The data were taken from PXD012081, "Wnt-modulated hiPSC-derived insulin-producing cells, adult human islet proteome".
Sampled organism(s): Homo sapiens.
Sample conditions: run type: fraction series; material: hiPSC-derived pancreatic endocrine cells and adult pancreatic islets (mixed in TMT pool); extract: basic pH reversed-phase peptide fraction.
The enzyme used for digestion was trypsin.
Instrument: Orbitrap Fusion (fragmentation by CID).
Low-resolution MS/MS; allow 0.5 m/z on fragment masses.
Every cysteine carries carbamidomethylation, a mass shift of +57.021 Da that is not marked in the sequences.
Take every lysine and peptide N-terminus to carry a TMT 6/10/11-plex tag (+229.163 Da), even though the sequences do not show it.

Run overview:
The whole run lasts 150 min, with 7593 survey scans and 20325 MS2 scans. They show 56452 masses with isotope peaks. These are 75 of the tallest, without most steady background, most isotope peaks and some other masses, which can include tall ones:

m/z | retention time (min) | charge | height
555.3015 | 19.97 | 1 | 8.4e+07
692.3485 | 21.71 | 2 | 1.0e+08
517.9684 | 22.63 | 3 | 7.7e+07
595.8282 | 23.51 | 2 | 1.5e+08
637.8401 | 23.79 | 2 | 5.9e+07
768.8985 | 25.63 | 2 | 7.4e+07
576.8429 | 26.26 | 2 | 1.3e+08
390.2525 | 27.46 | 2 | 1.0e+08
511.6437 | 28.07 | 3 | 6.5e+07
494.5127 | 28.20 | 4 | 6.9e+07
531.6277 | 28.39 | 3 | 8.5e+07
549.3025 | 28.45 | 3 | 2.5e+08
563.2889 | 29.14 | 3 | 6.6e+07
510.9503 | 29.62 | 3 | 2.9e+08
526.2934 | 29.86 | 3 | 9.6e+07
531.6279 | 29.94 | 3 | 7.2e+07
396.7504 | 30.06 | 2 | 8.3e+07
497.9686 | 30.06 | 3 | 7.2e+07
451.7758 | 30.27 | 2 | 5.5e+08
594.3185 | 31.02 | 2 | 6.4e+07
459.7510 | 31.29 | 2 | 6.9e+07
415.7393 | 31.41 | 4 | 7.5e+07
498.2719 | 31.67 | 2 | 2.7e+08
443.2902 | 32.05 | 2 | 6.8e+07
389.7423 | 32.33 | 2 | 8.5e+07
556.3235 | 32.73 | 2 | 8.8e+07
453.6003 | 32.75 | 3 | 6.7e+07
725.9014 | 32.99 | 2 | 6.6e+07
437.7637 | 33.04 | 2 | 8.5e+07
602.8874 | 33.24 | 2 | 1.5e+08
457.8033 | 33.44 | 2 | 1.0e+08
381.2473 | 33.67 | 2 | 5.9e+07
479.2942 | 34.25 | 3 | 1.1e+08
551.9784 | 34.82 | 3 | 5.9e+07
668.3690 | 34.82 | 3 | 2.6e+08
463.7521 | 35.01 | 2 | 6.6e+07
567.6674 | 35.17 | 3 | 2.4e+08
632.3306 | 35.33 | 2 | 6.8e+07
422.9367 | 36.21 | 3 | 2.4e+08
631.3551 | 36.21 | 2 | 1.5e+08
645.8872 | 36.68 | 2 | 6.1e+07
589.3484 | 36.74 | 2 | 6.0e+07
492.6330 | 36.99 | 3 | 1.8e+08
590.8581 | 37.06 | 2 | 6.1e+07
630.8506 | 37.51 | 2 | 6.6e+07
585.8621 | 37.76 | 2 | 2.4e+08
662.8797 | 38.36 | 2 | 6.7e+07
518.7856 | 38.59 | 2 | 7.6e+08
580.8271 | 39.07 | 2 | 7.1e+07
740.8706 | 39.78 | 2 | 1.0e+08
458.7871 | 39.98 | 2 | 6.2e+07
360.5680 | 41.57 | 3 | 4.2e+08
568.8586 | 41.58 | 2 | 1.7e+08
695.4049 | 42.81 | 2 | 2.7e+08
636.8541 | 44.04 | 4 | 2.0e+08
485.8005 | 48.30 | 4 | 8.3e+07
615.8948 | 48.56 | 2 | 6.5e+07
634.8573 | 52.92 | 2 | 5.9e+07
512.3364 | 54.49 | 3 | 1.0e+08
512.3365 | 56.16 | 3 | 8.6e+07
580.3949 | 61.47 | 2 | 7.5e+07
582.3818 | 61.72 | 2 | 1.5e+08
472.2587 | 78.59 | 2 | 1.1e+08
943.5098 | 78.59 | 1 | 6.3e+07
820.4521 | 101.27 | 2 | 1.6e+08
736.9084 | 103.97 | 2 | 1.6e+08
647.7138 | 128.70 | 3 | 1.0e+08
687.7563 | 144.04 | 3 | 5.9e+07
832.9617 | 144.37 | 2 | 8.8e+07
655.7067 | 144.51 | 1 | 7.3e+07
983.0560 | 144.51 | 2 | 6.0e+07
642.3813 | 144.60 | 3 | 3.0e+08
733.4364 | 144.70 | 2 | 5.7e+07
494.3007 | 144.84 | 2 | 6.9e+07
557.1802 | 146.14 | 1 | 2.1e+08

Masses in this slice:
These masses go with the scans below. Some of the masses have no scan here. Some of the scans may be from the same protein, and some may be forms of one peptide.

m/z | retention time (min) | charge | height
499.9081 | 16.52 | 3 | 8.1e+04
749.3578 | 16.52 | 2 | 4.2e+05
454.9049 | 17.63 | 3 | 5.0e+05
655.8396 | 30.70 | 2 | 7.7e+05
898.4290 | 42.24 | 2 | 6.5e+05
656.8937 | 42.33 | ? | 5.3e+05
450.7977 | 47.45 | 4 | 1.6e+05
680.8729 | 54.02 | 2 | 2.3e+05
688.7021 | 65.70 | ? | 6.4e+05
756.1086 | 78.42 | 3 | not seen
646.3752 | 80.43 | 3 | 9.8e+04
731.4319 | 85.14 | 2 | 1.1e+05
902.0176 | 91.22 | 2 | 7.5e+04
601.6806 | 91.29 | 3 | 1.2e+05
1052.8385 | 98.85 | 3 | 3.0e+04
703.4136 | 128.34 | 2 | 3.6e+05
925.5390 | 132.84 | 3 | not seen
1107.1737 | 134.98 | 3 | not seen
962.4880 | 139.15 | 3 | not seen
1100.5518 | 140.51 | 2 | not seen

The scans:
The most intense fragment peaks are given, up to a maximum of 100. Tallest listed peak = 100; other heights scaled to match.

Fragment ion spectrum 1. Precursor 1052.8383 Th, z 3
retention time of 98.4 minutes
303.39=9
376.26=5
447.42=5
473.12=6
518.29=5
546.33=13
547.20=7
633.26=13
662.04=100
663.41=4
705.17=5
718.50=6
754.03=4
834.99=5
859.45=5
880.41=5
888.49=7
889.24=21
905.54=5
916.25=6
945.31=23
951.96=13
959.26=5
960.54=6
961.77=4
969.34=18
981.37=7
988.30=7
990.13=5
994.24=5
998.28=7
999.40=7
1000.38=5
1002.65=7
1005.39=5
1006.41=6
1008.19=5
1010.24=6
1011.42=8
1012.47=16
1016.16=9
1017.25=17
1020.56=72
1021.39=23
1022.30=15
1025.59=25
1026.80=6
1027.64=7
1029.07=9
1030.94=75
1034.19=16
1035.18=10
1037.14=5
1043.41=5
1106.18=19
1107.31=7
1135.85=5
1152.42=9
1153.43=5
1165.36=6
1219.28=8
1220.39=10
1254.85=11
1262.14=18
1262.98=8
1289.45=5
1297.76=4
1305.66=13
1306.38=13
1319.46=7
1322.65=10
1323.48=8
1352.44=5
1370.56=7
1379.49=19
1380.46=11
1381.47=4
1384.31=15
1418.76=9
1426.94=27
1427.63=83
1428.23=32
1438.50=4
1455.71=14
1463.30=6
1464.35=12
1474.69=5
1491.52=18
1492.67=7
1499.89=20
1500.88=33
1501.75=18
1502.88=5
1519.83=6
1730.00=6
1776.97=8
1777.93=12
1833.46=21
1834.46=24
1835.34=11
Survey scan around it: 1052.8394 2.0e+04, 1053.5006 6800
Match: CGVSPSCELCPNQDGIFKETDAGR as its M+1 isotope
Reliability: 85%
Close rivals: CGVSPSCELCPNQ(+0.98)DGIFKETDAGR, 5%; CGVSPSCELCPN(+0.98)QDGIFKETDAGR, 5%
Ions assigned under the best match: 1005.39 (y7) | 1152.42 (y8) | 1322.65 (y10) | 662.04 (y10^2) | 889.24 (y14^2) | 969.34 (y15^2) | 1025.59 (y16^2) | 1262.14 (y20^2) | 1305.66 (y21^2) | 1106.18 (b8) | 1219.28 (b9) | 1379.49 (b10) | 1833.46 (b14) | 1254.85 (b18^2) | 1427.63 (b21^2) | 1491.52 (b23^2) | 988.30 (y7-17) | 959.26 (b7-18) | 633.26 (b4 or y9^2) | 1107.31 (b8 13C) | 1153.43 (y8 13C) | 1323.48 (y10 13C) | 1380.46 (b10 13C) | 1834.46 (b14 13C)

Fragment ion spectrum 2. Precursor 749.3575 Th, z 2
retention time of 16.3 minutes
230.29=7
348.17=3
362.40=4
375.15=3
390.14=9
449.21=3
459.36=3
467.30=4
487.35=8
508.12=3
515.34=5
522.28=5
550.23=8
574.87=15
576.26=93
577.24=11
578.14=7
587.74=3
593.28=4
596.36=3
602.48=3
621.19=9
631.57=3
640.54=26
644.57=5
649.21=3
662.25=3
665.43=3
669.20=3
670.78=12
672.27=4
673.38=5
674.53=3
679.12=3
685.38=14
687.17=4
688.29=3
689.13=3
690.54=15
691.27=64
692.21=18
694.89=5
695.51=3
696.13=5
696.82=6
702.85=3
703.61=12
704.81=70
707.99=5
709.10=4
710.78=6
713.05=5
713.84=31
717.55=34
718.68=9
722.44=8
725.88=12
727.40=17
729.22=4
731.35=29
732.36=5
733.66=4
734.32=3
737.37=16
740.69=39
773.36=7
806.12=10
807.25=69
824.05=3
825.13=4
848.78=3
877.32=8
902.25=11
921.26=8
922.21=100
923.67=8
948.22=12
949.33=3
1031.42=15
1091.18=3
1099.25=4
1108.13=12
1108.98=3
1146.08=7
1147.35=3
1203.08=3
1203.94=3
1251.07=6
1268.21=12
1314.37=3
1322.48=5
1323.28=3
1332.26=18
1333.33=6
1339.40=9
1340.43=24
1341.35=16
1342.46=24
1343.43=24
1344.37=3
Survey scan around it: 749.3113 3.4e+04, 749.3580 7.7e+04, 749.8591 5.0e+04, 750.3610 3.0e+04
Match: CCAADDKEA
Reliability: 99%
Ions assigned: 576.26 (y3) | 691.27 (y4) | 877.32 (y6) | 390.14 (b1) | 550.23 (b2) | 621.19 (b3) | 807.25 (b5) | 922.21 (b6) | 704.81 (b8^2) | 673.38 (y4-18) | 593.28 (a3) | 740.69 (prec-18^2) | 577.24 (y3 13C)

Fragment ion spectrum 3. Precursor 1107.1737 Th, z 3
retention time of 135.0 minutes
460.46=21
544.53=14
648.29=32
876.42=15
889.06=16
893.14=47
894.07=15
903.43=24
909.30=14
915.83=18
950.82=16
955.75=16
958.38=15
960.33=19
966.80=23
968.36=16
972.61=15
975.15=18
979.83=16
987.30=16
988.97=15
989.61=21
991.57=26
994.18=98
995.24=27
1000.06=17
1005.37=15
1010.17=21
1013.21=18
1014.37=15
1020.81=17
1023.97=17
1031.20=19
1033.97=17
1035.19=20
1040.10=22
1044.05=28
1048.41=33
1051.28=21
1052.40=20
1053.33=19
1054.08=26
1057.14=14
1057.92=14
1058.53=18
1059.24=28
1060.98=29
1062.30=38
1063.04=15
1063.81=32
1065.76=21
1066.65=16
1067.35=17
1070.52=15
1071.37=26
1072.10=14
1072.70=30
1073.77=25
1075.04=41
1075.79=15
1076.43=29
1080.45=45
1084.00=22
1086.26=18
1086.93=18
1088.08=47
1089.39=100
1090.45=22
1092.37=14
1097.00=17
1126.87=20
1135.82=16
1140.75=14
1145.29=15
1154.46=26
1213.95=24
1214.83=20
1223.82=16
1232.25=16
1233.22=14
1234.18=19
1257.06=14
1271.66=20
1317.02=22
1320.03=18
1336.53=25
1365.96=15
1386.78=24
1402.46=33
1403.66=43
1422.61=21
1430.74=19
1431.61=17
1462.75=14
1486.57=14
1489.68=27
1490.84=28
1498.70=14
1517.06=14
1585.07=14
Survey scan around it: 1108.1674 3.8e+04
Match: IGSSNMGPVGSGISGGM(+15.99)GSM(+15.99)NSVTGGMGMGLDR
Reliability: 40%
Close rivals: IGSSNM(+15.99)GPVGSGISGGMGSM(+15.99)NSVTGGMGMGLDR, 20%; IGSSNM(+15.99)GPVGSGISGGM(+15.99)GSMNSVTGGMGMGLDR, 15%
Ions assigned under the best match: 648.29 (y6) | 893.14 (y9) | 994.18 (y10) | 1023.97 (y21^2) | 876.42 (b7) | 1070.52 (b21^2) | 1336.53 (b27^2) | 1430.74 (b29^2) | 894.07 (y9 13C) | 995.24 (y10 13C)

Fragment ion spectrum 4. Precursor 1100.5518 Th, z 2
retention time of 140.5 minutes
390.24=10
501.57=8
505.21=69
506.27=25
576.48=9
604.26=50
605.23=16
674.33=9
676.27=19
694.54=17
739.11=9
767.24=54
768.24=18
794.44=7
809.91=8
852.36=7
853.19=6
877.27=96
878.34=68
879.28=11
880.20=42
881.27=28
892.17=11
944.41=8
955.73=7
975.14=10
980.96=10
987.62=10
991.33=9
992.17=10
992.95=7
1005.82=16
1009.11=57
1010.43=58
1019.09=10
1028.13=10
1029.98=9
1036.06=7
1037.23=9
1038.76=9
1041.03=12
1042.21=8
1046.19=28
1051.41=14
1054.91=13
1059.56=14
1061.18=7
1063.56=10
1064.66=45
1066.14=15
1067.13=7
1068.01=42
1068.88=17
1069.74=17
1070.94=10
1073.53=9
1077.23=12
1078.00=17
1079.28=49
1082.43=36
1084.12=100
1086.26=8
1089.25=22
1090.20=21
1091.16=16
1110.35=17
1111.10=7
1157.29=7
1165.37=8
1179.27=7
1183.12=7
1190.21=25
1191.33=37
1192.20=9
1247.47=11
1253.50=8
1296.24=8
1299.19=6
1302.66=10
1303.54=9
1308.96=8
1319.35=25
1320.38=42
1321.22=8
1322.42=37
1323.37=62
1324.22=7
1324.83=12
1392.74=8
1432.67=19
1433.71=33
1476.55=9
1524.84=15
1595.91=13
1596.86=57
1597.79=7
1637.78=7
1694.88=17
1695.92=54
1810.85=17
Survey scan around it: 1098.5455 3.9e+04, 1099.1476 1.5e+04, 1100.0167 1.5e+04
Match: CDVYIETPDTGGVFIAGR as its M+1 isotope
Reliability: 99%
Ions assigned: 877.27 (y9) | 992.17 (y10) | 1089.25 (y11) | 1319.35 (y13) | 1432.67 (y14) | 1694.88 (y16) | 390.24 (b1) | 505.21 (b2) | 604.26 (b3) | 767.24 (b4) | 880.20 (b5) | 1009.11 (b6) | 1110.35 (b7) | 1322.42 (b9) | 991.33 (b6-18) | 739.11 (a4) | 852.36 (a5) | 1082.43 (a7) | 1179.27 (a8) | 506.27 (b2 13C) | 605.23 (b3 13C) | 768.24 (b4 13C) | 878.34 (y9 13C) | 881.27 (b5 13C)

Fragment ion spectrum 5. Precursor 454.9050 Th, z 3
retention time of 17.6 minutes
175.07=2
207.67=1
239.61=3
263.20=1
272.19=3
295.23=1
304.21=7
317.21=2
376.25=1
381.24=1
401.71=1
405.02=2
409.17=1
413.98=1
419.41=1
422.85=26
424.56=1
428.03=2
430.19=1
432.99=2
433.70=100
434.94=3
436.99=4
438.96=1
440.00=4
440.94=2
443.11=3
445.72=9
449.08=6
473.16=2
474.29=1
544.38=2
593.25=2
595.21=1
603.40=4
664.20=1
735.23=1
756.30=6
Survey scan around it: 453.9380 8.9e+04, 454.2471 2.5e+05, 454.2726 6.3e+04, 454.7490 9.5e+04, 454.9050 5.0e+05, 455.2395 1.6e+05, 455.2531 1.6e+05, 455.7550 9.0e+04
Match: SLNPDEM(+15.99)RR
Reliability: 90%
Ions assigned: 239.61 (y3^2) | 304.21 (y4^2) | 756.30 (b5) | 449.08 (prec-18^3)

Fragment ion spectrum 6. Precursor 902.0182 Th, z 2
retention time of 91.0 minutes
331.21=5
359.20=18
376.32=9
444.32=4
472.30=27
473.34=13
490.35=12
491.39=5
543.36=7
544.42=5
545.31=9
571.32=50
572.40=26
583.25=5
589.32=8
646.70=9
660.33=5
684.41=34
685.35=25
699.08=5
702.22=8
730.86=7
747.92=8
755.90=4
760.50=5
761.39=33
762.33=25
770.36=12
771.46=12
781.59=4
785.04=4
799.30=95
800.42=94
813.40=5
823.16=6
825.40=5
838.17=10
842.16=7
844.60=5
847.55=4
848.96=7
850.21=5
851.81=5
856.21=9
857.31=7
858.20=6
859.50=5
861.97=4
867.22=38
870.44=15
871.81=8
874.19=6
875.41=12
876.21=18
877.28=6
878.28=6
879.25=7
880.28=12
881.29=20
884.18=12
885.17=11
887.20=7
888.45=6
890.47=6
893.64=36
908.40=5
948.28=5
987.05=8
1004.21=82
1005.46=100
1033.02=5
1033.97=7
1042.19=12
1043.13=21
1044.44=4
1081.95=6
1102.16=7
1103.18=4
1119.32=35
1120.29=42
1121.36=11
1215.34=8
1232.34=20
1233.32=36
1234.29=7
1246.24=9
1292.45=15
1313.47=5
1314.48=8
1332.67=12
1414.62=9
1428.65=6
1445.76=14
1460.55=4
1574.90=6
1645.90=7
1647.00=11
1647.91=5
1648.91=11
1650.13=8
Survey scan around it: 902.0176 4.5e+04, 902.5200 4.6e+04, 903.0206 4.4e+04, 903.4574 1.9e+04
Match: ELVLN(+0.98)GADTAVNK
Reliability: 98%
Ions assigned: 376.32 (y1) | 490.35 (y2) | 589.32 (y3) | 660.33 (y4) | 761.39 (y5) | 876.21 (y6) | 1004.21 (y8) | 1119.32 (y9) | 1232.34 (y10) | 472.30 (b2) | 571.32 (b3) | 684.41 (b4) | 799.30 (b5) | 856.21 (b6) | 1042.19 (b8) | 859.50 (y6-17) | 331.21 (a1) | 444.32 (a2) | 543.36 (a3) | 771.46 (a5) | 359.20 (b1 or y1-17) | 491.39 (y2 13C) | 877.28 (y6 13C)

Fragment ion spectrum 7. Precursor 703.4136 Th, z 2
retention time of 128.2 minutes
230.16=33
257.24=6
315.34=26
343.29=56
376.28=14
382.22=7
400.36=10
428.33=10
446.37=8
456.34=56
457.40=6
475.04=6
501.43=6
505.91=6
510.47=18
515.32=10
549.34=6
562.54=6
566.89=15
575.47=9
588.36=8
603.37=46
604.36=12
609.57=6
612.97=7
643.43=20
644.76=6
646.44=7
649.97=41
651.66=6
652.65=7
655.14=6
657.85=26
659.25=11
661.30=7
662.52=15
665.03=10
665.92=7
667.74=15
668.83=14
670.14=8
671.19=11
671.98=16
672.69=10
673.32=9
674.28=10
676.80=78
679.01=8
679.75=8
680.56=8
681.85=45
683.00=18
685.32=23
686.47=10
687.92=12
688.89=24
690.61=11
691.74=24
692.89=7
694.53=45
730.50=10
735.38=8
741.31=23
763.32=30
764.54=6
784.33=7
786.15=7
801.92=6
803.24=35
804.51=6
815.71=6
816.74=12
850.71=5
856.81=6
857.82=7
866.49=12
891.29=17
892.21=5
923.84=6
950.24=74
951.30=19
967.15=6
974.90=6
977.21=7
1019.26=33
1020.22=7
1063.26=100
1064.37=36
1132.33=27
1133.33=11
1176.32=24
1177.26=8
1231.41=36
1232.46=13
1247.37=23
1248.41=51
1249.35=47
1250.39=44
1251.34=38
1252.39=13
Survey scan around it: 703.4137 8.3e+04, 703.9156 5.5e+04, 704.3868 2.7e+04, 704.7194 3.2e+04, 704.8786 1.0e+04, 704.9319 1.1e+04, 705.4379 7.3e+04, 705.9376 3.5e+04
Match: LLFCQQLVR
Reliability: 99%
Ions assigned: 515.32 (y4) | 643.43 (y5) | 803.24 (y6) | 950.24 (y7) | 1063.26 (y8) | 343.29 (b1) | 456.34 (b2) | 603.37 (b3) | 763.32 (b4) | 891.29 (b5) | 1019.26 (b6) | 1132.33 (b7) | 1231.41 (b8) | 786.15 (y6-17) | 428.33 (a2) | 694.53 (prec-18^2) | 457.40 (b2 13C) | 604.36 (b3 13C) | 892.21 (b5 13C) | 951.30 (y7 13C) | 1020.22 (b6 13C) | 1064.37 (y8 13C) | 1133.33 (b7 13C) | 1232.46 (b8 13C)

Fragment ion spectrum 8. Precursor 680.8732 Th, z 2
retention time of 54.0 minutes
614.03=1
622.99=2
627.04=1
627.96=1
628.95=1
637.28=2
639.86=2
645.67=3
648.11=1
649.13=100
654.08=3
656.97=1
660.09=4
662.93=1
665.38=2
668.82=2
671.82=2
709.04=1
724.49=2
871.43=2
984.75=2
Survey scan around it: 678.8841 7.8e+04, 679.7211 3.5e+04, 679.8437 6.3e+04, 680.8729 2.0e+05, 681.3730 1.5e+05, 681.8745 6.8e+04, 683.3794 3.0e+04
Match: M(+15.99)LFSTCK
Reliability: 90%
Ions assigned: 871.43 (y5) | 984.75 (y6)

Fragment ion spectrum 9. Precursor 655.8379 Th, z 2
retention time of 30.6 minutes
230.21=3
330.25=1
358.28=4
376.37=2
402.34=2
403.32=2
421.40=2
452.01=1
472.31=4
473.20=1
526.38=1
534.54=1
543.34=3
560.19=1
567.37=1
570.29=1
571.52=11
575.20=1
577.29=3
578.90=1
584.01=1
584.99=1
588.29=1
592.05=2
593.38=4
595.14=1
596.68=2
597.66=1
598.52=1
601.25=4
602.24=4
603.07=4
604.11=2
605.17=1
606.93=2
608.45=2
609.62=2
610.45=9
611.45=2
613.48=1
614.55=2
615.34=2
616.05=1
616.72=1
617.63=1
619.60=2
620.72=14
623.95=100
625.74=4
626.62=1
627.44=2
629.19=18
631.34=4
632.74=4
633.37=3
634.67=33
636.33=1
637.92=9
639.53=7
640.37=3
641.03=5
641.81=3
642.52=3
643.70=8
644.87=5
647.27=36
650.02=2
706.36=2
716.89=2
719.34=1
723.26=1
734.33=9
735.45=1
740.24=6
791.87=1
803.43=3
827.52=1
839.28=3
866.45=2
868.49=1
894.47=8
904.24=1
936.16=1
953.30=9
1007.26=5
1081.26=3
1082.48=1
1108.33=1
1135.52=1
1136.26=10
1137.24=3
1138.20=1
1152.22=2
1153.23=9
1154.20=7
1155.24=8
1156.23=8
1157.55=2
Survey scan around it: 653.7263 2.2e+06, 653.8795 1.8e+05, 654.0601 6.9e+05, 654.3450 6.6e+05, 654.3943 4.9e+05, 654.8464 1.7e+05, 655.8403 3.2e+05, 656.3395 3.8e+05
Match: QNVYCLER
Reliability: 99%
Ions assigned: 577.29 (y4) | 740.24 (y5) | 839.28 (y6) | 953.30 (y7) | 358.28 (b1) | 472.31 (b2) | 571.52 (b3) | 734.33 (b4) | 894.47 (b5) | 1007.26 (b6) | 1136.26 (b7) | 543.34 (a3) | 473.20 (b2 13C) | 735.45 (b4 13C) | 1137.24 (b7 13C)

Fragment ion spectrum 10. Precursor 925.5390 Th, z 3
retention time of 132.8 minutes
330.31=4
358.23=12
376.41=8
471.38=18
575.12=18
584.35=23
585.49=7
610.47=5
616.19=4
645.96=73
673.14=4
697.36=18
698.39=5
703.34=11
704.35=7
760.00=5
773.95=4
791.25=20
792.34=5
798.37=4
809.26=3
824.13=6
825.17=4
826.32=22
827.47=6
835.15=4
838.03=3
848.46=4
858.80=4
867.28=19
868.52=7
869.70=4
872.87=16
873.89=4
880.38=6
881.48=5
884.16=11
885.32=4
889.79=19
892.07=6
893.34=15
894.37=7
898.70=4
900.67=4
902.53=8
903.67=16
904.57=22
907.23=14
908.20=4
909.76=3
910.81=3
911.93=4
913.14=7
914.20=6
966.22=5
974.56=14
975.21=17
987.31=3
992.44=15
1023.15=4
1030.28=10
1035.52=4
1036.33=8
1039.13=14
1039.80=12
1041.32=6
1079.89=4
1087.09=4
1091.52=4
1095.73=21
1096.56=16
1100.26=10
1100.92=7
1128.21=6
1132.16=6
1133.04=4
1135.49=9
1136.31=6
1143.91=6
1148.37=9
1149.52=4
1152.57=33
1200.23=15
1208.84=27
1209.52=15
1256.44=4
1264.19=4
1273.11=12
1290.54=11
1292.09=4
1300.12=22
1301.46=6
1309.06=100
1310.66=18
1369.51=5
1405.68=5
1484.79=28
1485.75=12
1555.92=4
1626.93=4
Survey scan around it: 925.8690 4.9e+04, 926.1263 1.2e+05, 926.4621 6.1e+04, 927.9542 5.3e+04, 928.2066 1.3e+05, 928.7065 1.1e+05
Match: QLLLESQSQLDAAKSEAQK
Reliability: 90%
Ions assigned: 575.12 (y3) | 791.25 (y5) | 1148.37 (y6) | 1290.54 (y8) | 645.96 (y8^2) | 1405.68 (y9) | 703.34 (y9^2) | 760.00 (y10^2) | 824.13 (y11^2) | 867.28 (y12^2) | 975.21 (y14^2) | 1039.80 (y15^2) | 1152.57 (y17^2) | 1209.52 (y18^2) | 471.38 (b2) | 584.35 (b3) | 697.36 (b4) | 826.32 (b5) | 1484.79 (b11) | 1555.92 (b12) | 1626.93 (b13) | 992.44 (b14^2) | 1036.33 (b15^2) | 358.23 (b1 or y1-18) | 1200.23 (b18^2 or y18-18^2) | 585.49 (b3 13C) | 698.39 (b4 13C) | 792.34 (y5 13C) | 827.47 (b5 13C) | 1149.52 (y6 13C) | 1485.75 (b11 13C)

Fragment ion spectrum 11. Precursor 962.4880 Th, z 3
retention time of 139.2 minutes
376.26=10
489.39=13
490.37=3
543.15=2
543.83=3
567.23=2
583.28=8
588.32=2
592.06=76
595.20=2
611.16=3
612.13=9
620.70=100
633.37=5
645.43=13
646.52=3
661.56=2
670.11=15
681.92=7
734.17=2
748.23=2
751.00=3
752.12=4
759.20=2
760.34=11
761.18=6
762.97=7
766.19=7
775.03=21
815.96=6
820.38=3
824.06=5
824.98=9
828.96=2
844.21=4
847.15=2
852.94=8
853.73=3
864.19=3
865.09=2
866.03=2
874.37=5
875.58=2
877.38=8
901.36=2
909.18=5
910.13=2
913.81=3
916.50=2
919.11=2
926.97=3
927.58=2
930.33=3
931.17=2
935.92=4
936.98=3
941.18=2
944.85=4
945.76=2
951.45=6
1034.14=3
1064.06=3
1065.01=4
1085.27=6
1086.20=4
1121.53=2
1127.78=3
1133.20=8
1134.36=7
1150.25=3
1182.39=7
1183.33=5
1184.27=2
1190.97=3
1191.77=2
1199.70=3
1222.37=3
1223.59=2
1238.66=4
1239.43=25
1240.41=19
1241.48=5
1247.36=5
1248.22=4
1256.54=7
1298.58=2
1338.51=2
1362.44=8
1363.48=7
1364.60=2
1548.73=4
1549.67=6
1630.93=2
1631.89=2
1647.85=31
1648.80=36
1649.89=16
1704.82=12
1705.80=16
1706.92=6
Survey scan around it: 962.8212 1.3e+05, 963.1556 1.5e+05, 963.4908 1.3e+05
Match: QFQN(+0.98)GNDVNDWVGPPNNNGVIK
Reliability: 90%
Close rivals: QFQNGN(+0.98)DVNDWVGPPNNNGVIK, 5%
Ions assigned under the best match: 376.26 (y1) | 489.39 (y2) | 588.32 (y3) | 645.43 (y4) | 1238.66 (y10) | 633.37 (b3) | 1548.73 (b11) | 775.03 (b11^2) | 1647.85 (b12) | 1704.82 (b13) | 852.94 (b13^2) | 1064.06 (b17^2) | 490.37 (y2 13C) | 646.52 (y4 13C) | 1648.80 (b12 13C)

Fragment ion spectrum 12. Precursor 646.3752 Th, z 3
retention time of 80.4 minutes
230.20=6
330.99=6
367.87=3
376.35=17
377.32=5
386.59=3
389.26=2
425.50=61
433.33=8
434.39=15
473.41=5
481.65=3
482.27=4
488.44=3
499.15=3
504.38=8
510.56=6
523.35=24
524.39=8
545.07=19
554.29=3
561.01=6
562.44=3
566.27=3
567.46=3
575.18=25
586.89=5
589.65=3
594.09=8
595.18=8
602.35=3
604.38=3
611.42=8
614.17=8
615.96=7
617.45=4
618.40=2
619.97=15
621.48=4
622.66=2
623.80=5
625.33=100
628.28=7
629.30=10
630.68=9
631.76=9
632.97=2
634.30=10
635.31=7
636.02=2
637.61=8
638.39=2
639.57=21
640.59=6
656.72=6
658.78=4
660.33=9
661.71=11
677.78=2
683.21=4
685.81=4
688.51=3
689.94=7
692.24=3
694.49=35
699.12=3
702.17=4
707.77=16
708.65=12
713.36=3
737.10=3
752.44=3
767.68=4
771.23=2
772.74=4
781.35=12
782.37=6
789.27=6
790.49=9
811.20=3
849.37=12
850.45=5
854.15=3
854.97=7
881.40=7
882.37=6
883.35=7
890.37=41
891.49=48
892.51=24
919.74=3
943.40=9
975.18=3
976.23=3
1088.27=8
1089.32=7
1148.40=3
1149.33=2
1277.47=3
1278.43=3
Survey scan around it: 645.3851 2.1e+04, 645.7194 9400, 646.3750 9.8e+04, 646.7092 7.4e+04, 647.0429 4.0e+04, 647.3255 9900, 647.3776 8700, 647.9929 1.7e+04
Match: FKDLGEEHFK
Reliability: 99%
Ions assigned: 376.35 (y1) | 523.35 (y2) | 660.33 (y3) | 789.27 (y4) | 545.07 (y7^2) | 602.35 (y8^2) | 849.37 (b3) | 425.50 (b3^2) | 575.18 (b6^2) | 639.57 (b7^2) | 707.77 (b8^2) | 630.68 (b7-18^2 or b7-17^2) | 781.35 (b9^2 or y9^2) | 524.39 (y2 13C) | 850.45 (b3 13C)

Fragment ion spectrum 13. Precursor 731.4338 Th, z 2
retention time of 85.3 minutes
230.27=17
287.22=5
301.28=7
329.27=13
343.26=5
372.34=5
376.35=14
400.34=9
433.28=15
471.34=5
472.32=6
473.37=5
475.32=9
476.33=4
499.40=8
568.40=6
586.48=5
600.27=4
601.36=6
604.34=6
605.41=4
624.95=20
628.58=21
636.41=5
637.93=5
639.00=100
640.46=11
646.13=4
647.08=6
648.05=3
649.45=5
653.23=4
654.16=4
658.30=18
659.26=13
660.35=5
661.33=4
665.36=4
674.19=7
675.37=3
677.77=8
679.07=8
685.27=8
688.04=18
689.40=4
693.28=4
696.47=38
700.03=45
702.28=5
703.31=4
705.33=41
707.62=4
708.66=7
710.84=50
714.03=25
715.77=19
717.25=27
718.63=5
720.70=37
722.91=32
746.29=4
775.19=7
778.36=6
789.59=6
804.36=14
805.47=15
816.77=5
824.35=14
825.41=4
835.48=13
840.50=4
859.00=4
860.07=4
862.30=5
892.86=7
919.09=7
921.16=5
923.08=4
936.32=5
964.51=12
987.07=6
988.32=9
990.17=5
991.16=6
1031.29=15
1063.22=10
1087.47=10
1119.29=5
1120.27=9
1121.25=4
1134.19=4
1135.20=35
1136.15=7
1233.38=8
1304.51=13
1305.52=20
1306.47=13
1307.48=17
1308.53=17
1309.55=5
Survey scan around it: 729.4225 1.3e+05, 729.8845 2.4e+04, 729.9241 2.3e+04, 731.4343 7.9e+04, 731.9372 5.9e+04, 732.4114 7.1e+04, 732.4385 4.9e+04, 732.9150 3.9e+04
Match: LEADSLEVK
Reliability: 90%
Ions assigned: 376.35 (y1) | 475.32 (y2) | 604.34 (y3) | 717.25 (y4) | 804.36 (y5) | 343.26 (b1) | 472.32 (b2) | 658.30 (b4) | 840.50 (b6-18)

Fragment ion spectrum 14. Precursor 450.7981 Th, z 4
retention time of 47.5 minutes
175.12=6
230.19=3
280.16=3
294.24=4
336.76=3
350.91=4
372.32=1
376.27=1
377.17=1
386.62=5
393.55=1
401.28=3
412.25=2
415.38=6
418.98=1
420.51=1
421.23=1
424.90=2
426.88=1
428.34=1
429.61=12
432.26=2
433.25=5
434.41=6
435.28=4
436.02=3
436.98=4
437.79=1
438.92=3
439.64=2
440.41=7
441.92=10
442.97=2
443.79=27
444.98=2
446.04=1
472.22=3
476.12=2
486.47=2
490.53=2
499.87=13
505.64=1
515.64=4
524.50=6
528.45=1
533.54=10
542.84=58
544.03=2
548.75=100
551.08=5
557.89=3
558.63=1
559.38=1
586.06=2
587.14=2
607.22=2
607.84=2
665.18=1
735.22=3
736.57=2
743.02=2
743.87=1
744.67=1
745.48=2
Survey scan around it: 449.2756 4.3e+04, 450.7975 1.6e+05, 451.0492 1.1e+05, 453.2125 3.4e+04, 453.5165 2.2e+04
Match: KLASLKPAER
Reliability: 99%
Ions assigned: 175.12 (y1) | 472.22 (y4) | 415.38 (y5^2) | 551.08 (y8^2) | 429.61 (b4^2) | 486.47 (b5^2) | 443.79 (b6^3) | 499.87 (b8^3) | 542.84 (b9^3)

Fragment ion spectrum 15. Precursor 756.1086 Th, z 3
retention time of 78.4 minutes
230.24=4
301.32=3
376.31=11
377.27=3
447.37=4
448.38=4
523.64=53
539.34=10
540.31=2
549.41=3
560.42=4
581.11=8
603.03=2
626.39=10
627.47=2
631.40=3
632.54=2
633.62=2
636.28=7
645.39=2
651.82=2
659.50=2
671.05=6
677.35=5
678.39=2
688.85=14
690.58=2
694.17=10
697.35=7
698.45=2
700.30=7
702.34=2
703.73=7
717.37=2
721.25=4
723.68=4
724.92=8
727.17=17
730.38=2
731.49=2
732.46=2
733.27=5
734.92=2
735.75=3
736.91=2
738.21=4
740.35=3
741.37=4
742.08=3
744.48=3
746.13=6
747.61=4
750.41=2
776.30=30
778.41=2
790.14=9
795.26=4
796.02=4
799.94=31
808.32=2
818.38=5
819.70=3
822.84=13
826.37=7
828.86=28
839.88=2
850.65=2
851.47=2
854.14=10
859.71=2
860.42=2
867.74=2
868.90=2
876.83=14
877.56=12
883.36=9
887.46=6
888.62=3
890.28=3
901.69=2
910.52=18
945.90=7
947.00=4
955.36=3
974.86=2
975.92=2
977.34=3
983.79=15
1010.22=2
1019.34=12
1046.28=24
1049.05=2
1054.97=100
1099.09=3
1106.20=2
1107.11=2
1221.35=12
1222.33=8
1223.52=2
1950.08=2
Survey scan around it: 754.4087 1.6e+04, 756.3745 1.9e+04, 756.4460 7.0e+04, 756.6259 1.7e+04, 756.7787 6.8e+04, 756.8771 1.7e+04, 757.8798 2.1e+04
Match: AFTQVNSEDKGALAK
Reliability: 99%
Ions assigned: 376.31 (y1) | 447.37 (y2) | 560.42 (y3) | 631.40 (y4) | 523.64 (y6^2) | 581.11 (y7^2) | 645.39 (y8^2) | 688.85 (y9^2) | 746.13 (y10^2) | 983.79 (y14^2) | 301.32 (b1) | 448.38 (b2) | 549.41 (b3) | 677.35 (b4) | 776.30 (b5) | 890.28 (b6) | 977.34 (b7) | 1221.35 (b9) | 790.14 (b10^2) | 818.38 (b11^2) | 854.14 (b12^2) | 945.90 (b14^2) | 910.52 (b13^2 or y13^2) | 377.27 (y1 13C) | 678.39 (b4 13C) | 1222.33 (b9 13C)

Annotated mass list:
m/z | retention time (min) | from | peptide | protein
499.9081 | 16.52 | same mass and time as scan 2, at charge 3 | CCAADDKEA | ALB of Bos taurus, a contaminant
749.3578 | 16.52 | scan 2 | CCAADDKEA | ALB of Bos taurus, a contaminant
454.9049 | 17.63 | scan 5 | SLNPDEM(+15.99)RR | KPNA1
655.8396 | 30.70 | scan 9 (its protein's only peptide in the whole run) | QNVYCLER | ADAMTS7 (rests on one peptide)
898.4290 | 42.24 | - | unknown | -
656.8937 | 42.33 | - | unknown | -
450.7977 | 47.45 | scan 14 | KLASLKPAER | VPS18
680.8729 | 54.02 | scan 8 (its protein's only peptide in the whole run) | M(+15.99)LFSTCK | CROT (rests on one peptide)
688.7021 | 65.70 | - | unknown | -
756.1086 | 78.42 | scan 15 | AFTQVNSEDKGALAK | RPL7A
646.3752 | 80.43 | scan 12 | FKDLGEEHFK | ALB of Bos taurus, a contaminant
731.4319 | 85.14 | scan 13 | LEADSLEVK | EEA1
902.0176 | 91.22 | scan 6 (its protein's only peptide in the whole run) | ELVLN(+0.98)GADTAVNK | HERC4 (rests on one peptide)
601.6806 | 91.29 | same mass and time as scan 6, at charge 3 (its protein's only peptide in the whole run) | ELVLN(+0.98)GADTAVNK | HERC4 (rests on one peptide)
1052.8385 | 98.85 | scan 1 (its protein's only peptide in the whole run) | CGVSPSCELCPNQDGIFKETDAGR as its M+1 isotope | PHF14 (rests on one peptide)
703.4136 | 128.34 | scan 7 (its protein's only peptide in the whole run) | LLFCQQLVR | USP35 (rests on one peptide)
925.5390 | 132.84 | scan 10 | QLLLESQSQLDAAKSEAQK | RRBP1
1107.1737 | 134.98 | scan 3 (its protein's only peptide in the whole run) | IGSSNMGPVGSGISGGM(+15.99)GSM(+15.99)NSVTGGMGMGLDR (only a guess) | MYEF2, if the peptide is right (rests on one peptide)
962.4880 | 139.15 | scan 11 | QFQN(+0.98)GNDVNDWVGPPNNNGVIK (site uncertain) | AMY2A (or a close relative)
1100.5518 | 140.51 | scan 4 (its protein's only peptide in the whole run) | CDVYIETPDTGGVFIAGR as its M+1 isotope | GALC (rests on one peptide)

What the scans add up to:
- Scans 2 and 12: 2 peptides of Albumin (ALB, P02769, Bos taurus), a common contaminant. These scans cover residues 35-44 and 581-589 of its 607 residues.